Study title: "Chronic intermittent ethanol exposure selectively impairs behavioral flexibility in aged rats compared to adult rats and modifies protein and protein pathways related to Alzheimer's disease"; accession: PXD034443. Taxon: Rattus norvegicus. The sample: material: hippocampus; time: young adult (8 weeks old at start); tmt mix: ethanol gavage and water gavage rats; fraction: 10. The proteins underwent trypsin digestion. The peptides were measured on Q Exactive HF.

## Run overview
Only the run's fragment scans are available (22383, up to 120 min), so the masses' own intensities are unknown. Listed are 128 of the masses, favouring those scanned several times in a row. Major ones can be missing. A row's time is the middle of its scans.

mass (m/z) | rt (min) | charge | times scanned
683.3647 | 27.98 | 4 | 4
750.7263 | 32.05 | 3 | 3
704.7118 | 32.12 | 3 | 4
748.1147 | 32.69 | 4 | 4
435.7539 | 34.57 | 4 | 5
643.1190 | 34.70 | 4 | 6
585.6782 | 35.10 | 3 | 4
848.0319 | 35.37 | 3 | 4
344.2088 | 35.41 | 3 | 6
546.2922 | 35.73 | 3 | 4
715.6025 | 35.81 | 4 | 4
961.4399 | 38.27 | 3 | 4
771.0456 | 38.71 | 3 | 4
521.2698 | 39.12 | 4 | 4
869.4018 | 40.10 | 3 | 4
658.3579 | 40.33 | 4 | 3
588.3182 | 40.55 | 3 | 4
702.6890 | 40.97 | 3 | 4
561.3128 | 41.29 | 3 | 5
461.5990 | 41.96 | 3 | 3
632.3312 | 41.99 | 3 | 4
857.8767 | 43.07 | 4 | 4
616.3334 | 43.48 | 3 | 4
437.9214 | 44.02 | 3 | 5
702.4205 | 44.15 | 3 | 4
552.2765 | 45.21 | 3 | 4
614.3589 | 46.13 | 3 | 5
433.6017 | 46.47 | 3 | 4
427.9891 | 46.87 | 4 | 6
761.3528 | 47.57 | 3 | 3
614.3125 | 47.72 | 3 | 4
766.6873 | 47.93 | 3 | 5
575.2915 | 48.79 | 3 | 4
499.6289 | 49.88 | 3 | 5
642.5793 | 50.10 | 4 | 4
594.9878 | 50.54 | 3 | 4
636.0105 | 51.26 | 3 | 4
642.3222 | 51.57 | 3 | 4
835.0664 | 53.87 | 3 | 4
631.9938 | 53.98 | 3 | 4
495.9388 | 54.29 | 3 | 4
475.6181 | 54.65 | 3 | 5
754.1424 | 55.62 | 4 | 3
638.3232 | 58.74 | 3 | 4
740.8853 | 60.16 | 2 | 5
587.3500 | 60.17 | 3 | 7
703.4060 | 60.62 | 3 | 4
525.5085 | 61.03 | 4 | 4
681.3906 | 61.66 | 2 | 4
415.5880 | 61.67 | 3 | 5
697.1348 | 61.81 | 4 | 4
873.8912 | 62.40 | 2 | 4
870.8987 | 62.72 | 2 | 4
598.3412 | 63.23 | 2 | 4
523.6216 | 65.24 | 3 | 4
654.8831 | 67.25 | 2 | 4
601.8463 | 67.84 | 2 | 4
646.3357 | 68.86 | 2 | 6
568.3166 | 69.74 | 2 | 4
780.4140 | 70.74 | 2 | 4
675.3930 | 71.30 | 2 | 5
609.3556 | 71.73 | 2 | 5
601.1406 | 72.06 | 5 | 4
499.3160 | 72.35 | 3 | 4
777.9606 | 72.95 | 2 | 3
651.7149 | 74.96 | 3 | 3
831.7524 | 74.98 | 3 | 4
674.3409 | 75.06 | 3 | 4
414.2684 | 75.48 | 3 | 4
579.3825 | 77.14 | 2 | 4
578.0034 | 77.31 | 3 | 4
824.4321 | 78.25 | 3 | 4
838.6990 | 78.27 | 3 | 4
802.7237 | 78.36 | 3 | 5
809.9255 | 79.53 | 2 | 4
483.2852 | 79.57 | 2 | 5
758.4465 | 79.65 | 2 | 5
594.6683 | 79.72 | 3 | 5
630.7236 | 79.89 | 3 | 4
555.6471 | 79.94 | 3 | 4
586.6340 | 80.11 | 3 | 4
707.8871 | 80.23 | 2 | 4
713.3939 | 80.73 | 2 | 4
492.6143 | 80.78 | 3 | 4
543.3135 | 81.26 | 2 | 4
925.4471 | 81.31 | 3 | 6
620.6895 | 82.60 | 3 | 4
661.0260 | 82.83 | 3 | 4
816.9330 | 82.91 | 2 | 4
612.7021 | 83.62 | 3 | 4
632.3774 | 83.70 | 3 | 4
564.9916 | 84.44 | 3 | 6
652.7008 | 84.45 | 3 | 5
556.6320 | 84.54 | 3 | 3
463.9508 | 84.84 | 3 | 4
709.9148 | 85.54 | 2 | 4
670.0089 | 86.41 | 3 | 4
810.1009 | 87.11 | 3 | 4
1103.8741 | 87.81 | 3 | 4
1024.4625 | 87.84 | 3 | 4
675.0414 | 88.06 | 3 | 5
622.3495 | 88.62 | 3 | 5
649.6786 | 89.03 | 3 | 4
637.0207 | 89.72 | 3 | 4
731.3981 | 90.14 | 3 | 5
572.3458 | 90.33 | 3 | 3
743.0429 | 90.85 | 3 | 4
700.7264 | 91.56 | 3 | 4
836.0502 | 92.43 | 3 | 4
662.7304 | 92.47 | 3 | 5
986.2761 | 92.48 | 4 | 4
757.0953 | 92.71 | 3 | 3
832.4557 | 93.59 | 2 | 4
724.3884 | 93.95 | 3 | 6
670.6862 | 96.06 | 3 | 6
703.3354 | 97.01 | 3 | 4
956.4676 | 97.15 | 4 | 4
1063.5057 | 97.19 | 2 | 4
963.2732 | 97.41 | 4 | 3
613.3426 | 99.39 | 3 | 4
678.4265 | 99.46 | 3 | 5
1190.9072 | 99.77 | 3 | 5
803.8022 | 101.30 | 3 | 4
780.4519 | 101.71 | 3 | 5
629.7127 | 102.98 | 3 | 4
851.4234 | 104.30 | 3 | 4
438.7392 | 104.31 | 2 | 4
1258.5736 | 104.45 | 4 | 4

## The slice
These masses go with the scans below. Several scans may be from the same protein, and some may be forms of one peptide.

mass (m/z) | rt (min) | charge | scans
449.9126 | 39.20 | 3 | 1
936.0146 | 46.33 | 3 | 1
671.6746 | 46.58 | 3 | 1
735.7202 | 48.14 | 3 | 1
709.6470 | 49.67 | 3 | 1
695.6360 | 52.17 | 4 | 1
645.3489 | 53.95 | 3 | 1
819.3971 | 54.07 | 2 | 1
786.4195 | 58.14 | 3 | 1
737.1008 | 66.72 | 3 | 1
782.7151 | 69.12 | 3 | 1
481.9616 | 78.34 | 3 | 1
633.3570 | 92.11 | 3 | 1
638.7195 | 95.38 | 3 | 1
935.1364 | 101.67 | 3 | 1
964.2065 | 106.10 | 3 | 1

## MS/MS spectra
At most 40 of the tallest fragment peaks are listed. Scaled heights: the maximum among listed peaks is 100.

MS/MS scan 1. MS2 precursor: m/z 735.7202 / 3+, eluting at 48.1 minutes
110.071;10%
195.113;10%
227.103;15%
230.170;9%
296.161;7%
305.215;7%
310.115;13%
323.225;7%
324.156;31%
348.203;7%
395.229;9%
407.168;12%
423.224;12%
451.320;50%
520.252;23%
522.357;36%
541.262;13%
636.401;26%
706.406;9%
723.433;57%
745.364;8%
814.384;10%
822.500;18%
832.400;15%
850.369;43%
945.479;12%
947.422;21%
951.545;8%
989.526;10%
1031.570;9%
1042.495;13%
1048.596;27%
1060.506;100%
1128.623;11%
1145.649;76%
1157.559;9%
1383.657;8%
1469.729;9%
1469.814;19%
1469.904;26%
Fragment annotation: 1060.506 (b(10)+) | 1145.649 (y(8)+) | 723.433 (y(4)+) | 451.320 (y(1)+) | 522.357 (y(2)+) | 324.156 (internal PPE) | 1048.596 (y(7)+) | 636.401 (y(3)+) | 520.252 (b(5)+) | 822.500 (y(5)+) | 832.400 (b(8)+) | 227.103 (internal PE) | 310.115 (internal HGD) | 541.262 (internal PQSLD) | 1042.495 (b(10)-H2O+) | 945.479 (b(9)+) | 407.168 (internal PHGD) | 423.224 (internal LDPP) | 1128.623 (y(8)-NH3+) | 110.071 (imm(H)) | 814.384 (b(8)-H2O+) | 195.113 (internal PP) | 1157.559 (b(11)+) | 706.406 (y(4)-NH3+) | 1031.570 (y(7)-NH3+) | 745.364 (b(7)+) | 1383.657 (b(13)+) | 951.545 (y(6)+) | 305.215 (tag ion) | 348.203 (b(3)+)
Leading candidate: IPHGDPQSLDPPEVSNAK[TMTpro] (firm, 99%)
Source protein: A-type potassium channel modulatory protein DPP6 (Dpp6, P46101)

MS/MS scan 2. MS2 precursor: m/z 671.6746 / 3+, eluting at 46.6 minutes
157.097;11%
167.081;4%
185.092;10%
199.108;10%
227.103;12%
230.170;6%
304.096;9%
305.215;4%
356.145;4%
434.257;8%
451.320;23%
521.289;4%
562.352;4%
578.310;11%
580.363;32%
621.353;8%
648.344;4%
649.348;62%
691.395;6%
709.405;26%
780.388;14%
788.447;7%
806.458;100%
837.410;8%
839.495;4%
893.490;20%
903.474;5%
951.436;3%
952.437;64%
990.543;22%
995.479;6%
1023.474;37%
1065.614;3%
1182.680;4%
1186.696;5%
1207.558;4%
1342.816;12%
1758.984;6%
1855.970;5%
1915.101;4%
Fragment annotation: 806.458 (y(4)+) | 952.437 (b(7)+) | 649.348 (b(4)+) | 1023.474 (b(8)+) | 580.363 (y(2)+) | 709.405 (y(3)+) | 451.320 (y(1)+) | 990.543 (y(6)+) | 893.490 (y(5)+) | 780.388 (b(5)+) | 227.103 (internal PE) | 157.097 (internal PS-CO) | 578.310 (b(3)+) | 199.108 (internal PE-CO) | 185.092 (internal PS) | 304.096 (internal MGD) | 434.257 (b(1)+) | 837.410 (b(6)+) | 621.353 (a(4)+) | 788.447 (y(4)-H2O+) | 691.395 (y(3)-H2O+) | 995.479 (a(8)+) | 305.215 (tag ion) | 356.145 (internal PEE) | 167.081 (internal PS-H2O) | 521.289 (b(2)+) | 562.352 (y(2)-H2O+) | 1207.558 (b(10)+)
Leading candidate: [TMTpro]-ESGAMGDAPSPEEK[TMTpro] (firm, 99%)
Source protein: Tyrosine--tRNA ligase (Yars1, A0ABK0LT71)

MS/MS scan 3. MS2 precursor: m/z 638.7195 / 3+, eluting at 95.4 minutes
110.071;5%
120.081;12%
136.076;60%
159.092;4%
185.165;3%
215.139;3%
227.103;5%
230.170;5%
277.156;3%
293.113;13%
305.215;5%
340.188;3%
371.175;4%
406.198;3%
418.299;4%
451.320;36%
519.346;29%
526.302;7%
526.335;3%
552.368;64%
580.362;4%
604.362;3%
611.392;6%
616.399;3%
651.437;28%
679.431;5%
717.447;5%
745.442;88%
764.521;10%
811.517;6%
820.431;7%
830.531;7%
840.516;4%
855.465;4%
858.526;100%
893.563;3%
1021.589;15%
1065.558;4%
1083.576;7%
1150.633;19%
Fragment annotation: 858.526 (b(5)+) | 745.442 (b(4)+) | 552.368 (y(2)+) | 136.076 (imm(Y)) | 451.320 (y(1)+) | 519.346 (b(2)+) | 651.437 (y(3)+) | 1150.633 (b(7)+) | 1021.589 (b(6)+) | 293.113 (internal YE) | 764.521 (y(4)+) | 830.531 (a(5)+) | 305.215 (tag ion) | 717.447 (a(4)+) | 227.103 (internal PE) | 840.516 (b(5)-H2O+) | 616.399 (b(3)+) | 406.198 (internal ELY) | 893.563 (y(5)+) | 340.188 (internal LPE) | 277.156 (internal LY)
Leading candidate: [TMTpro]-TLPELYELVTK[TMTpro] (firm, 99%)
Source protein: Plasma alpha-L-fucosidase (Fuca2, Q6AYS4)

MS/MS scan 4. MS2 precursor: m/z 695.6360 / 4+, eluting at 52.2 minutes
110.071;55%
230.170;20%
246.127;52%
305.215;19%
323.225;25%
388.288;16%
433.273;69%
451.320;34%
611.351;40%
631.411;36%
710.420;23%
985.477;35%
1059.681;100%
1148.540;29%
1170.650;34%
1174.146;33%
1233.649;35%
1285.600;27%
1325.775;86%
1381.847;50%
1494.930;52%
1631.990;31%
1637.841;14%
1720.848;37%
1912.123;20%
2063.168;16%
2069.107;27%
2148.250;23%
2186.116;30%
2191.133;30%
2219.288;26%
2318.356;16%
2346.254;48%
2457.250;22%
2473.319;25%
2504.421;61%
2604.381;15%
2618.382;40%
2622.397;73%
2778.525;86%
Fragment annotation: 1059.681 (b(4)+) | 433.273 (b(1)+) | 110.071 (imm(H)) | 1494.930 (b(8)+) | 1381.847 (b(7)+) | 611.351 (y(2)+) | 1720.848 (y(11)+) | 985.477 (y(5)+) | 451.320 (y(1)+) | 1631.990 (b(9)+) | 1148.540 (y(6)+) | 1285.600 (y(7)+) | 710.420 (y(3)+) | 305.215 (tag ion)
Leading candidate: [TMTpro]-QPPK[TMTpro]PPQIHYC[Carbamidomethyl]DVC[Carbamidomethyl]K[TMTpro] (firm, 99%)
Source protein: Zinc finger RNA-binding protein (Zfr, Q562A2)

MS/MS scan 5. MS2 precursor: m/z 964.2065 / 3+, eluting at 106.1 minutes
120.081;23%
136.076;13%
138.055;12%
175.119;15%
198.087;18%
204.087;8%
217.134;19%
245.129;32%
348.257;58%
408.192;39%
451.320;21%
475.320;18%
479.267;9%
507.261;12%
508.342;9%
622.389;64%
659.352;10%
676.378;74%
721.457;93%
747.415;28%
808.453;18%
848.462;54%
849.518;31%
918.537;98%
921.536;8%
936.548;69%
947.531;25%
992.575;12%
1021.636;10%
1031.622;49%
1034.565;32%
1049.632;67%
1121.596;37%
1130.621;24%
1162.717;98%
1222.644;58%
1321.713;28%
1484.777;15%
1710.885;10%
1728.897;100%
Fragment annotation: 1728.897 (y(16)+) | 918.537 (b(6)-H2O+) | 1162.717 (b(8)+) | 721.457 (b(4)+) | 676.378 (y(6)+) | 936.548 (b(6)+) | 1049.632 (b(7)+) | 622.389 (b(3)+) | 1222.644 (y(12)+) | 848.462 (y(8)+) | 1031.622 (b(7)-H2O+) | 408.192 (internal PFY) | 1121.596 (y(11)+) | 1034.565 (y(10)+) | 245.129 (internal PF) | 849.518 (b(5)+) | 1321.713 (y(13)+) | 747.415 (y(7)+) | 947.531 (y(9)+) | 120.081 (imm(F)) | 217.134 (internal PF-CO) | 475.320 (b(2)+) | 175.119 (y(1)+) | 1484.777 (y(14)+) | 136.076 (imm(Y)) | 507.261 (internal PFYV) | 1021.636 (a(7)+) | 659.352 (y(6)-NH3+) | 1710.885 (y(16)-H2O+)
Leading candidate: [TMTpro]-GIFVQSLIPFYVTSSVTAPGSFLR (firm, 99%)
Source protein: Inactive hydroxysteroid dehydrogenase-like protein 1 (Hsdl1, Q4V8B7)

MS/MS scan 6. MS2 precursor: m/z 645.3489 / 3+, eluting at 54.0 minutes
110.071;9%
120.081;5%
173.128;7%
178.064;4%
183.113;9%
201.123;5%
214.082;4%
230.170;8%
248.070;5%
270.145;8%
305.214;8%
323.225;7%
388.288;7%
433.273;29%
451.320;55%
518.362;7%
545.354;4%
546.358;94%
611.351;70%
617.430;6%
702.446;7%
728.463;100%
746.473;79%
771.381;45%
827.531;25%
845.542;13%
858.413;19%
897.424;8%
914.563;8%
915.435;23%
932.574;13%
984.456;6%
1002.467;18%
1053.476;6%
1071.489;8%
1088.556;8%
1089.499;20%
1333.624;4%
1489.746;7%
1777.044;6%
Fragment annotation: 728.463 (b(5)-H2O+) | 546.358 (b(3)+) | 746.473 (b(5)+) | 611.351 (y(2)+) | 451.320 (y(1)+) | 771.381 (y(3)+) | 433.273 (b(2)+) | 827.531 (b(6)-H2O+) | 915.435 (y(5)+) | 1089.499 (y(7)+) | 858.413 (y(4)+) | 1002.467 (y(6)+) | 845.542 (b(6)+) | 932.574 (b(7)+) | 183.113 (internal VT-H2O) | 1071.489 (y(7)-H2O+) | 305.214 (tag ion) | 914.563 (b(7)-H2O+) | 897.424 (y(5)-H2O+) | 173.128 (internal VT-CO) | 518.362 (a(3)+) | 984.456 (y(6)-H2O+) | 201.123 (internal VT) | 248.070 (internal SC[Carbamidomethyl])
Leading candidate: [TMTpro]-GAIVTVSSGSC[Carbamidomethyl]C[Carbamidomethyl]K[TMTpro] (firm, 99%)
Source protein: Inactive hydroxysteroid dehydrogenase-like protein 1 (Hsdl1, Q4V8B7)

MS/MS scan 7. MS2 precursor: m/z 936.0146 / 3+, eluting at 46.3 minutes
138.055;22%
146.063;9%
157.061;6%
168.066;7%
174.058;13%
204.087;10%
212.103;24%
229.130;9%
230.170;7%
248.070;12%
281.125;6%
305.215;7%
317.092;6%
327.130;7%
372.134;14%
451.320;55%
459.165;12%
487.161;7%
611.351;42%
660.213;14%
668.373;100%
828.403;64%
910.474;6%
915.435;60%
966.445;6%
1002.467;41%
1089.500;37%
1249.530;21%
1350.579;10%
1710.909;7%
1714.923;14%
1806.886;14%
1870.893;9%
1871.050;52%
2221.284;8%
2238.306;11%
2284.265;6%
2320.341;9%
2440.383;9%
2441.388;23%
Fragment annotation: 668.373 (y(3)+) | 828.403 (y(4)+) | 915.435 (y(5)+) | 451.320 (y(1)+) | 611.351 (y(2)+) | 1002.467 (y(6)+) | 1089.500 (y(7)+) | 212.103 (internal PN) | 1249.530 (y(8)+) | 372.134 (internal PNC[Carbamidomethyl]) | 660.213 (b(5)+) | 174.058 (b(1)+) | 248.070 (internal C[Carbamidomethyl]S) | 459.165 (internal PNC[Carbamidomethyl]S) | 1350.579 (y(9)+) | 146.063 (a(1)+) | 327.130 (internal DPN) | 487.161 (internal DPNC[Carbamidomethyl]) | 305.215 (tag ion)
Leading candidate: [Acetyl]-MDPNC[Carbamidomethyl]SC[Carbamidomethyl]STGGSC[Carbamidomethyl]TC[Carbamidomethyl]SSSC[Carbamidomethyl]GC[Carbamidomethyl]K[TMTpro] (firm, 99%)
Source protein: Metallothionein-1 (Mt1, P02803)

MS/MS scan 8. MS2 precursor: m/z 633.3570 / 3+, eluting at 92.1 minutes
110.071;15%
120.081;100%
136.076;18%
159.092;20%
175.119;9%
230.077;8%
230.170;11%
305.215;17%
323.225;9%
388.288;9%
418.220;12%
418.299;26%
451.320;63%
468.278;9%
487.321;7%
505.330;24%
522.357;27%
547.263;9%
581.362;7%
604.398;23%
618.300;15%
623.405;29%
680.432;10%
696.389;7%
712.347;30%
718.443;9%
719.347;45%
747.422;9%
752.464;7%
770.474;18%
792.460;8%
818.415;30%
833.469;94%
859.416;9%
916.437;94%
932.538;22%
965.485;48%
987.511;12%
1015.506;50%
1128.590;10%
Fragment annotation: 120.081 (imm(F)) | 916.437 (b(5)+) | 451.320 (y(1)+) | 1015.506 (b(6)+) | 712.347 (b(3)+) | 623.405 (y(3)+) | 522.357 (y(2)+) | 505.330 (y(2)-NH3+) | 136.076 (imm(Y)) | 770.474 (y(4)+) | 305.215 (tag ion) | 987.511 (a(6)+) | 1128.590 (b(7)+) | 859.416 (b(4)+) | 468.278 (b(1)+) | 752.464 (y(4)-H2O+)
Leading candidate: [TMTpro]-YEDFGVLFTAK[TMTpro] (firm, 99%)
Source protein: Plasma alpha-L-fucosidase (Fuca2, Q6AYS4)

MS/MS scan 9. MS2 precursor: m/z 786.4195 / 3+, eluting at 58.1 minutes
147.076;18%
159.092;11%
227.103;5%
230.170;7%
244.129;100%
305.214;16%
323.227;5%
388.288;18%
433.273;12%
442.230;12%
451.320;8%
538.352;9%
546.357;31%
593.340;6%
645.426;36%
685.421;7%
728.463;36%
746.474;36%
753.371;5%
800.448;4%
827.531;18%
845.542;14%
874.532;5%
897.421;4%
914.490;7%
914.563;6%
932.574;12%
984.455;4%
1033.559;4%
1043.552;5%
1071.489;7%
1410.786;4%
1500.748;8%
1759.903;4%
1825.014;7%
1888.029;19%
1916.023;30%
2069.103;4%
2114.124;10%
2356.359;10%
Against scan 6, the neutral mass is about 423.21 Da heavier. The peaks in common include that scan's b(2)+, b(3)+, b(5)+, b(6)+ and b(7)+. Shifted by that mass: scan 6's y(1)+ to 874.532 (y(5)+ here).
Fragment annotation: 244.129 (y(2)+) | 728.463 (b(5)-H2O+) | 645.426 (b(4)+) | 746.474 (b(5)+) | 546.357 (b(3)+) | 1916.023 (b(13)+) | 1888.029 (a(13)+) | 827.531 (b(6)-H2O+) | 147.076 (y(1)+) | 305.214 (tag ion) | 845.542 (b(6)+) | 932.574 (b(7)+) | 433.273 (b(2)+) | 442.230 (y(4)+) | 2114.124 (b(15)+) | 914.563 (b(7)-H2O+) | 593.340 (internal C[Carbamidomethyl]K[TMTpro]) | 227.103 (y(2)-NH3+) | 753.371 (internal C[Carbamidomethyl]C[Carbamidomethyl]K[TMTpro]) | 874.532 (y(5)+)
Leading candidate: [TMTpro]-GAIVTVSSGSC[Carbamidomethyl]C[Carbamidomethyl]K[TMTpro]PTPQ (firm, 99%)
Source protein: Inactive hydroxysteroid dehydrogenase-like protein 1 (Hsdl1, Q4V8B7)

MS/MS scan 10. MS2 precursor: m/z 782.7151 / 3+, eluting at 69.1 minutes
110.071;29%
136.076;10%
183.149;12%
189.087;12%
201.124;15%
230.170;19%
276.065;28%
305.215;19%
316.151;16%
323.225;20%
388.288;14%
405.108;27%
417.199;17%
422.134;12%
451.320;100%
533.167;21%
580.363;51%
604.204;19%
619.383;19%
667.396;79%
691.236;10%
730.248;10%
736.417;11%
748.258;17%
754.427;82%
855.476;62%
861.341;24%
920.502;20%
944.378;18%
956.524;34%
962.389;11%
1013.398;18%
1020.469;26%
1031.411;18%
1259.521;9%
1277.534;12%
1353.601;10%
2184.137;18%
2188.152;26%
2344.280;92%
Fragment annotation: 451.320 (y(1)+) | 754.427 (y(4)+) | 667.396 (y(3)+) | 855.476 (y(5)+) | 580.363 (y(2)+) | 956.524 (y(6)+) | 276.065 (b(2)+) | 405.108 (b(3)+) | 861.341 (b(8)+) | 533.167 (b(4)+) | 305.215 (tag ion) | 604.204 (b(5)+) | 1031.411 (b(10)-H2O+) | 944.378 (b(9)-H2O+) | 748.258 (b(7)+) | 417.199 (internal TSLD) | 316.151 (internal SLD) | 201.124 (internal SL) | 1277.534 (b(12)+) | 189.087 (internal TS) | 736.417 (y(4)-H2O+) | 962.389 (b(9)+) | 691.236 (b(6)+) | 730.248 (b(7)-H2O+) | 1259.521 (b(12)-H2O+)
Leading candidate: C[Carbamidomethyl]DEQASGLTSLDLTTSSEK[TMTpro] (firm, 99%)
Source protein: SKI2 subunit of superkiller complex (Skic2, A0ABK0KVJ4)

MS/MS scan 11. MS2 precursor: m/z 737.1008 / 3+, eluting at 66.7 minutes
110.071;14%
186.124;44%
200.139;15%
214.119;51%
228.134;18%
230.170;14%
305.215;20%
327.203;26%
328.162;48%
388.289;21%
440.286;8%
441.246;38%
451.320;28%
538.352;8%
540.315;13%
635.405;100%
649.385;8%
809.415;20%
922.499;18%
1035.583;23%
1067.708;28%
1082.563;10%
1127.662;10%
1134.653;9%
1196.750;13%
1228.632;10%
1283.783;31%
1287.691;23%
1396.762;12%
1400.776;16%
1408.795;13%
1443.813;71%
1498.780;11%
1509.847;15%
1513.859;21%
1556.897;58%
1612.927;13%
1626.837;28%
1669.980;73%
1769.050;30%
Fragment annotation: 635.405 (y(3)+) | 1669.980 (y(9)+) | 1443.813 (y(7)+) | 1556.897 (y(8)+) | 214.119 (b(2)+) | 328.162 (b(3)+) | 186.124 (a(2)+) | 441.246 (b(4)+) | 1283.783 (y(6)+) | 1769.050 (y(10)+) | 1067.708 (y(4)+) | 451.320 (y(1)+) | 327.203 (internal VNL) | 809.415 (internal C[Carbamidomethyl]SEK[TMTpro]) | 305.215 (tag ion) | 228.134 (internal NL) | 200.139 (internal NL-CO) | 1196.750 (y(5)+) | 540.315 (b(5)+) | 538.352 (y(2)+) | 440.286 (internal NLVL) | 649.385 (internal SEK[TMTpro])
Leading candidate: NVNLVLLC[Carbamidomethyl]SEK[TMTpro]PSK[TMTpro] (firm, 99%)
Source protein: Zinc finger RNA-binding protein (Zfr, Q562A2)

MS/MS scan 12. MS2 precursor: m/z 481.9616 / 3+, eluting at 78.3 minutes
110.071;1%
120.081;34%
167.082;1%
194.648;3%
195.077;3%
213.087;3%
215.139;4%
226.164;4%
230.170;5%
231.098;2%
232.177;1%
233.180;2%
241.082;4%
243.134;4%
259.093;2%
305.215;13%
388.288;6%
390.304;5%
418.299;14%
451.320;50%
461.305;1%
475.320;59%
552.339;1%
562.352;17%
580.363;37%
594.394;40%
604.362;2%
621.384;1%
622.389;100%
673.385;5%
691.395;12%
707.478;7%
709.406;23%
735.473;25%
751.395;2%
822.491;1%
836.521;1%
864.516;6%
Fragment annotation: 622.389 (b(3)+) | 475.320 (b(2)+) | 451.320 (y(1)+) | 594.394 (a(3)+) | 580.363 (y(2)+) | 120.081 (imm(F)) | 735.473 (b(4)+) | 709.406 (y(3)+) | 562.352 (y(2)-H2O+) | 418.299 (b(1)+) | 305.215 (tag ion) | 691.395 (y(3)-H2O+) | 707.478 (a(4)+) | 864.516 (b(5)+) | 390.304 (a(1)+) | 241.082 (internal EE-H2O) | 226.164 (y(1)++) | 243.134 (internal LE) | 215.139 (internal LE-CO) | 259.093 (internal EE) | 231.098 (internal EE-CO) | 822.491 (y(4)+) | 836.521 (a(5)+)
Leading candidate: [TMTpro]-LGFLEEK[TMTpro] (firm, 99%)
Source protein: A-type potassium channel modulatory protein DPP6 (Dpp6, P46101)

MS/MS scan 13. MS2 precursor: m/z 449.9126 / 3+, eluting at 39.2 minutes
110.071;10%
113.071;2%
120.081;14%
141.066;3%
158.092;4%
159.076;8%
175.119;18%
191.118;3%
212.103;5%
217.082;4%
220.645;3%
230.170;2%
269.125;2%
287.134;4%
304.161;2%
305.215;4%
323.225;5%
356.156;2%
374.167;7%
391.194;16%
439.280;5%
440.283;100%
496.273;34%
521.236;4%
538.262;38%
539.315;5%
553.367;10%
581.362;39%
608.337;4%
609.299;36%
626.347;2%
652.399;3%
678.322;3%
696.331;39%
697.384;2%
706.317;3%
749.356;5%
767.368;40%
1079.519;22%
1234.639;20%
Fragment annotation: 767.368 (y(7)+) | 696.331 (y(6)+) | 581.362 (b(2)+) | 538.262 (y(4)+) | 609.299 (y(5)+) | 175.119 (y(1)+) | 391.194 (y(3)+) | 120.081 (imm(F)) | 553.367 (a(2)+) | 159.076 (internal AS) | 374.167 (y(3)-NH3+) | 749.356 (y(7)-H2O+) | 521.236 (y(4)-NH3+) | 158.092 (y(1)-NH3+) | 217.082 (internal SE) | 287.134 (y(2)-NH3+) | 305.215 (tag ion) | 652.399 (b(3)+) | 678.322 (y(6)-H2O+) | 141.066 (internal AS-H2O) | 304.161 (y(2)+)
Leading candidate: [TMTpro]-LYASAFSER (firm, 99%)
Source protein: A-type potassium channel modulatory protein DPP6 (Dpp6, P46101) (or a close relative)

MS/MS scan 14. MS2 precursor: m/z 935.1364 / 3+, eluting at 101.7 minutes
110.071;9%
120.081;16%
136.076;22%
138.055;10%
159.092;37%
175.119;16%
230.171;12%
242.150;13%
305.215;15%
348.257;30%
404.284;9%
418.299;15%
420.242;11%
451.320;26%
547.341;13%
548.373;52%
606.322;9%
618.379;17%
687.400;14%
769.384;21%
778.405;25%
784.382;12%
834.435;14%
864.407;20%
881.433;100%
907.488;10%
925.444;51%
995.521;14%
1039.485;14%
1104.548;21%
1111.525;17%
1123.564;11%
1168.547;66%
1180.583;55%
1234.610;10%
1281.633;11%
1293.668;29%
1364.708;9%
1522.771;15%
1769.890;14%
Fragment annotation: 881.433 (y(7)+) | 1168.547 (b(7)+) | 1180.583 (y(10)+) | 925.444 (b(5)+) | 159.092 (imm(W)) | 1293.668 (y(11)+) | 778.405 (b(4)+) | 136.076 (imm(Y)) | 1104.548 (b(7)-CH4SO+) | 864.407 (y(7)-NH3+) | 618.379 (b(3)+) | 1111.525 (b(6)+) | 175.119 (y(1)+) | 120.081 (imm(F)) | 305.215 (tag ion) | 418.299 (b(1)+) | 1522.771 (y(14)+) | 547.341 (b(2)+) | 242.150 (internal AIG) | 784.382 (y(6)+) | 1123.564 (y(9)+) | 1281.633 (b(8)+) | 1364.708 (y(12)+)
Leading candidate: [TMTpro]-IEAC[Carbamidomethyl]M[Oxidation]WGIGTAIGELPPYFMAR (firm, 99%)
Source protein: Vacuole membrane protein 1 (Vmp1, Q91ZQ0)

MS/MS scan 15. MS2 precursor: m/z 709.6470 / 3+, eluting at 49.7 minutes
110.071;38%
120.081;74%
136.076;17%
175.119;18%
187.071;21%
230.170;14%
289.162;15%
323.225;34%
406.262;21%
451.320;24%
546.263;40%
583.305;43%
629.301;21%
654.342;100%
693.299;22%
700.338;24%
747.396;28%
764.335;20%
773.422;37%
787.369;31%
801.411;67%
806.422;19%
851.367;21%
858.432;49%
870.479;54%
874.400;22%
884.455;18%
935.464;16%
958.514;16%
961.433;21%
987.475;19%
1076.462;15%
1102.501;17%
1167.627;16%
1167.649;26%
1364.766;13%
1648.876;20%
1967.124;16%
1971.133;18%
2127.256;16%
Fragment annotation: 654.342 (b(3)+) | 120.081 (imm(F)) | 801.411 (b(4)+) | 858.432 (b(5)+) | 583.305 (b(2)+) | 546.263 (y(5)+) | 787.369 (y(8)-CH4SO+) | 700.338 (y(7)-CH4SO+) | 874.400 (y(9)-CH4SO+) | 693.299 (y(6)+) | 961.433 (y(10)-CH4SO+) | 187.071 (internal DA) | 629.301 (y(6)-CH4SO+) | 851.367 (y(8)+) | 764.335 (y(7)+) | 987.475 (b(6)+) | 175.119 (y(1)+) | 136.076 (imm(Y)) | 1102.501 (b(7)+) | 289.162 (y(2)+) | 1076.462 (y(11)-CH4SO+)
Leading candidate: [TMTpro]-YDAFGEDSSSAM[Oxidation]GAENR (firm, 99%)
Source protein: Nucleolar protein 58 (Nop58, Q9QZ86)

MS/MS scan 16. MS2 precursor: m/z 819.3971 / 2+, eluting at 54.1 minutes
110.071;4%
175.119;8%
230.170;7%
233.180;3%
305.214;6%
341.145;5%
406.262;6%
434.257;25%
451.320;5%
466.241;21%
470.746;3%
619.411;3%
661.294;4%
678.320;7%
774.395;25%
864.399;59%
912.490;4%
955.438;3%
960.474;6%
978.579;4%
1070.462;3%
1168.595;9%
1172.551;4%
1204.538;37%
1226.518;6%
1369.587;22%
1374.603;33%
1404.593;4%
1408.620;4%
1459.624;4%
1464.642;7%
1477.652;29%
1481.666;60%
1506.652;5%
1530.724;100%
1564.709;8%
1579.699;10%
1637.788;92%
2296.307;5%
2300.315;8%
Fragment annotation: 1637.788 (precursor+) | 864.399 (y(6)+) | 1204.538 (y(9)+) | 774.395 (b(4)+) | 434.257 (b(1)+) | 466.241 (y(3)+) | 175.119 (y(1)+) | 678.320 (y(5)+) | 960.474 (b(5)+) | 305.214 (tag ion) | 406.262 (a(1)+) | 341.145 (internal PQD) | 1172.551 (b(7)+) | 661.294 (y(5)-NH3+)
Leading candidate: [TMTpro]-EPQDWPDQYR (firm, 99%)
Source protein: Melanoma-associated antigen E1 (Magee1, A1A5P9)

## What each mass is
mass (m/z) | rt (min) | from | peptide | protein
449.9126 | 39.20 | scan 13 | [TMTpro]-LYASAFSER | Dpp6 (or a close relative)
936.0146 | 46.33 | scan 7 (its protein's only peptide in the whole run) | [Acetyl]-MDPNC[Carbamidomethyl]SC[Carbamidomethyl]STGGSC[Carbamidomethyl]TC[Carbamidomethyl]SSSC[Carbamidomethyl]GC[Carbamidomethyl]K[TMTpro] | Mt1 (rests on one peptide)
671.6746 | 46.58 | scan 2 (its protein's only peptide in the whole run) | [TMTpro]-ESGAMGDAPSPEEK[TMTpro] | Yars1 (rests on one peptide)
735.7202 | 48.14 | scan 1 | IPHGDPQSLDPPEVSNAK[TMTpro] | Dpp6
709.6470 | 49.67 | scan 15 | [TMTpro]-YDAFGEDSSSAM[Oxidation]GAENR | Nop58
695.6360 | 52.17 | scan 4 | [TMTpro]-QPPK[TMTpro]PPQIHYC[Carbamidomethyl]DVC[Carbamidomethyl]K[TMTpro] | Zfr
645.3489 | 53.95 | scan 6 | [TMTpro]-GAIVTVSSGSC[Carbamidomethyl]C[Carbamidomethyl]K[TMTpro] | Hsdl1
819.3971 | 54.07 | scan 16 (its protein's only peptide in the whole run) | [TMTpro]-EPQDWPDQYR | Magee1 (rests on one peptide)
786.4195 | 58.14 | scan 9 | [TMTpro]-GAIVTVSSGSC[Carbamidomethyl]C[Carbamidomethyl]K[TMTpro]PTPQ | Hsdl1
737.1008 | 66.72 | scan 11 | NVNLVLLC[Carbamidomethyl]SEK[TMTpro]PSK[TMTpro] | Zfr
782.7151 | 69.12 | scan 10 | C[Carbamidomethyl]DEQASGLTSLDLTTSSEK[TMTpro] | Skic2
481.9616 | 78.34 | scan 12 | [TMTpro]-LGFLEEK[TMTpro] | Dpp6
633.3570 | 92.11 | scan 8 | [TMTpro]-YEDFGVLFTAK[TMTpro] | Fuca2
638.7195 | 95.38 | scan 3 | [TMTpro]-TLPELYELVTK[TMTpro] | Fuca2
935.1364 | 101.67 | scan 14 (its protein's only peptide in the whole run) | [TMTpro]-IEAC[Carbamidomethyl]M[Oxidation]WGIGTAIGELPPYFMAR | Vmp1 (rests on one peptide)
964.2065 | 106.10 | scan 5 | [TMTpro]-GIFVQSLIPFYVTSSVTAPGSFLR | Hsdl1

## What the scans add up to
- Scans 1, 12 and 13: 3 peptides of A-type potassium channel modulatory protein DPP6 (Dpp6, P46101). These scans cover residues 218-235, 674-680 and 741-749 of its 859 residues. 1 of the peptides could also come from a close relative.
- Scans 3 and 8: 2 peptides of Plasma alpha-L-fucosidase (Fuca2, Q6AYS4). These scans cover residues 92-102 and 201-211 of its 459 residues.
- Scans 4 and 11: 2 peptides of Zinc finger RNA-binding protein (Zfr, Q562A2). These scans cover residues 323-337 and 804-817 of its 1073 residues.
- Scans 5, 6 and 9: 3 peptides of Inactive hydroxysteroid dehydrogenase-like protein 1 (Hsdl1, Q4V8B7). These scans cover residues 198-214 and 240-263 of its 330 residues.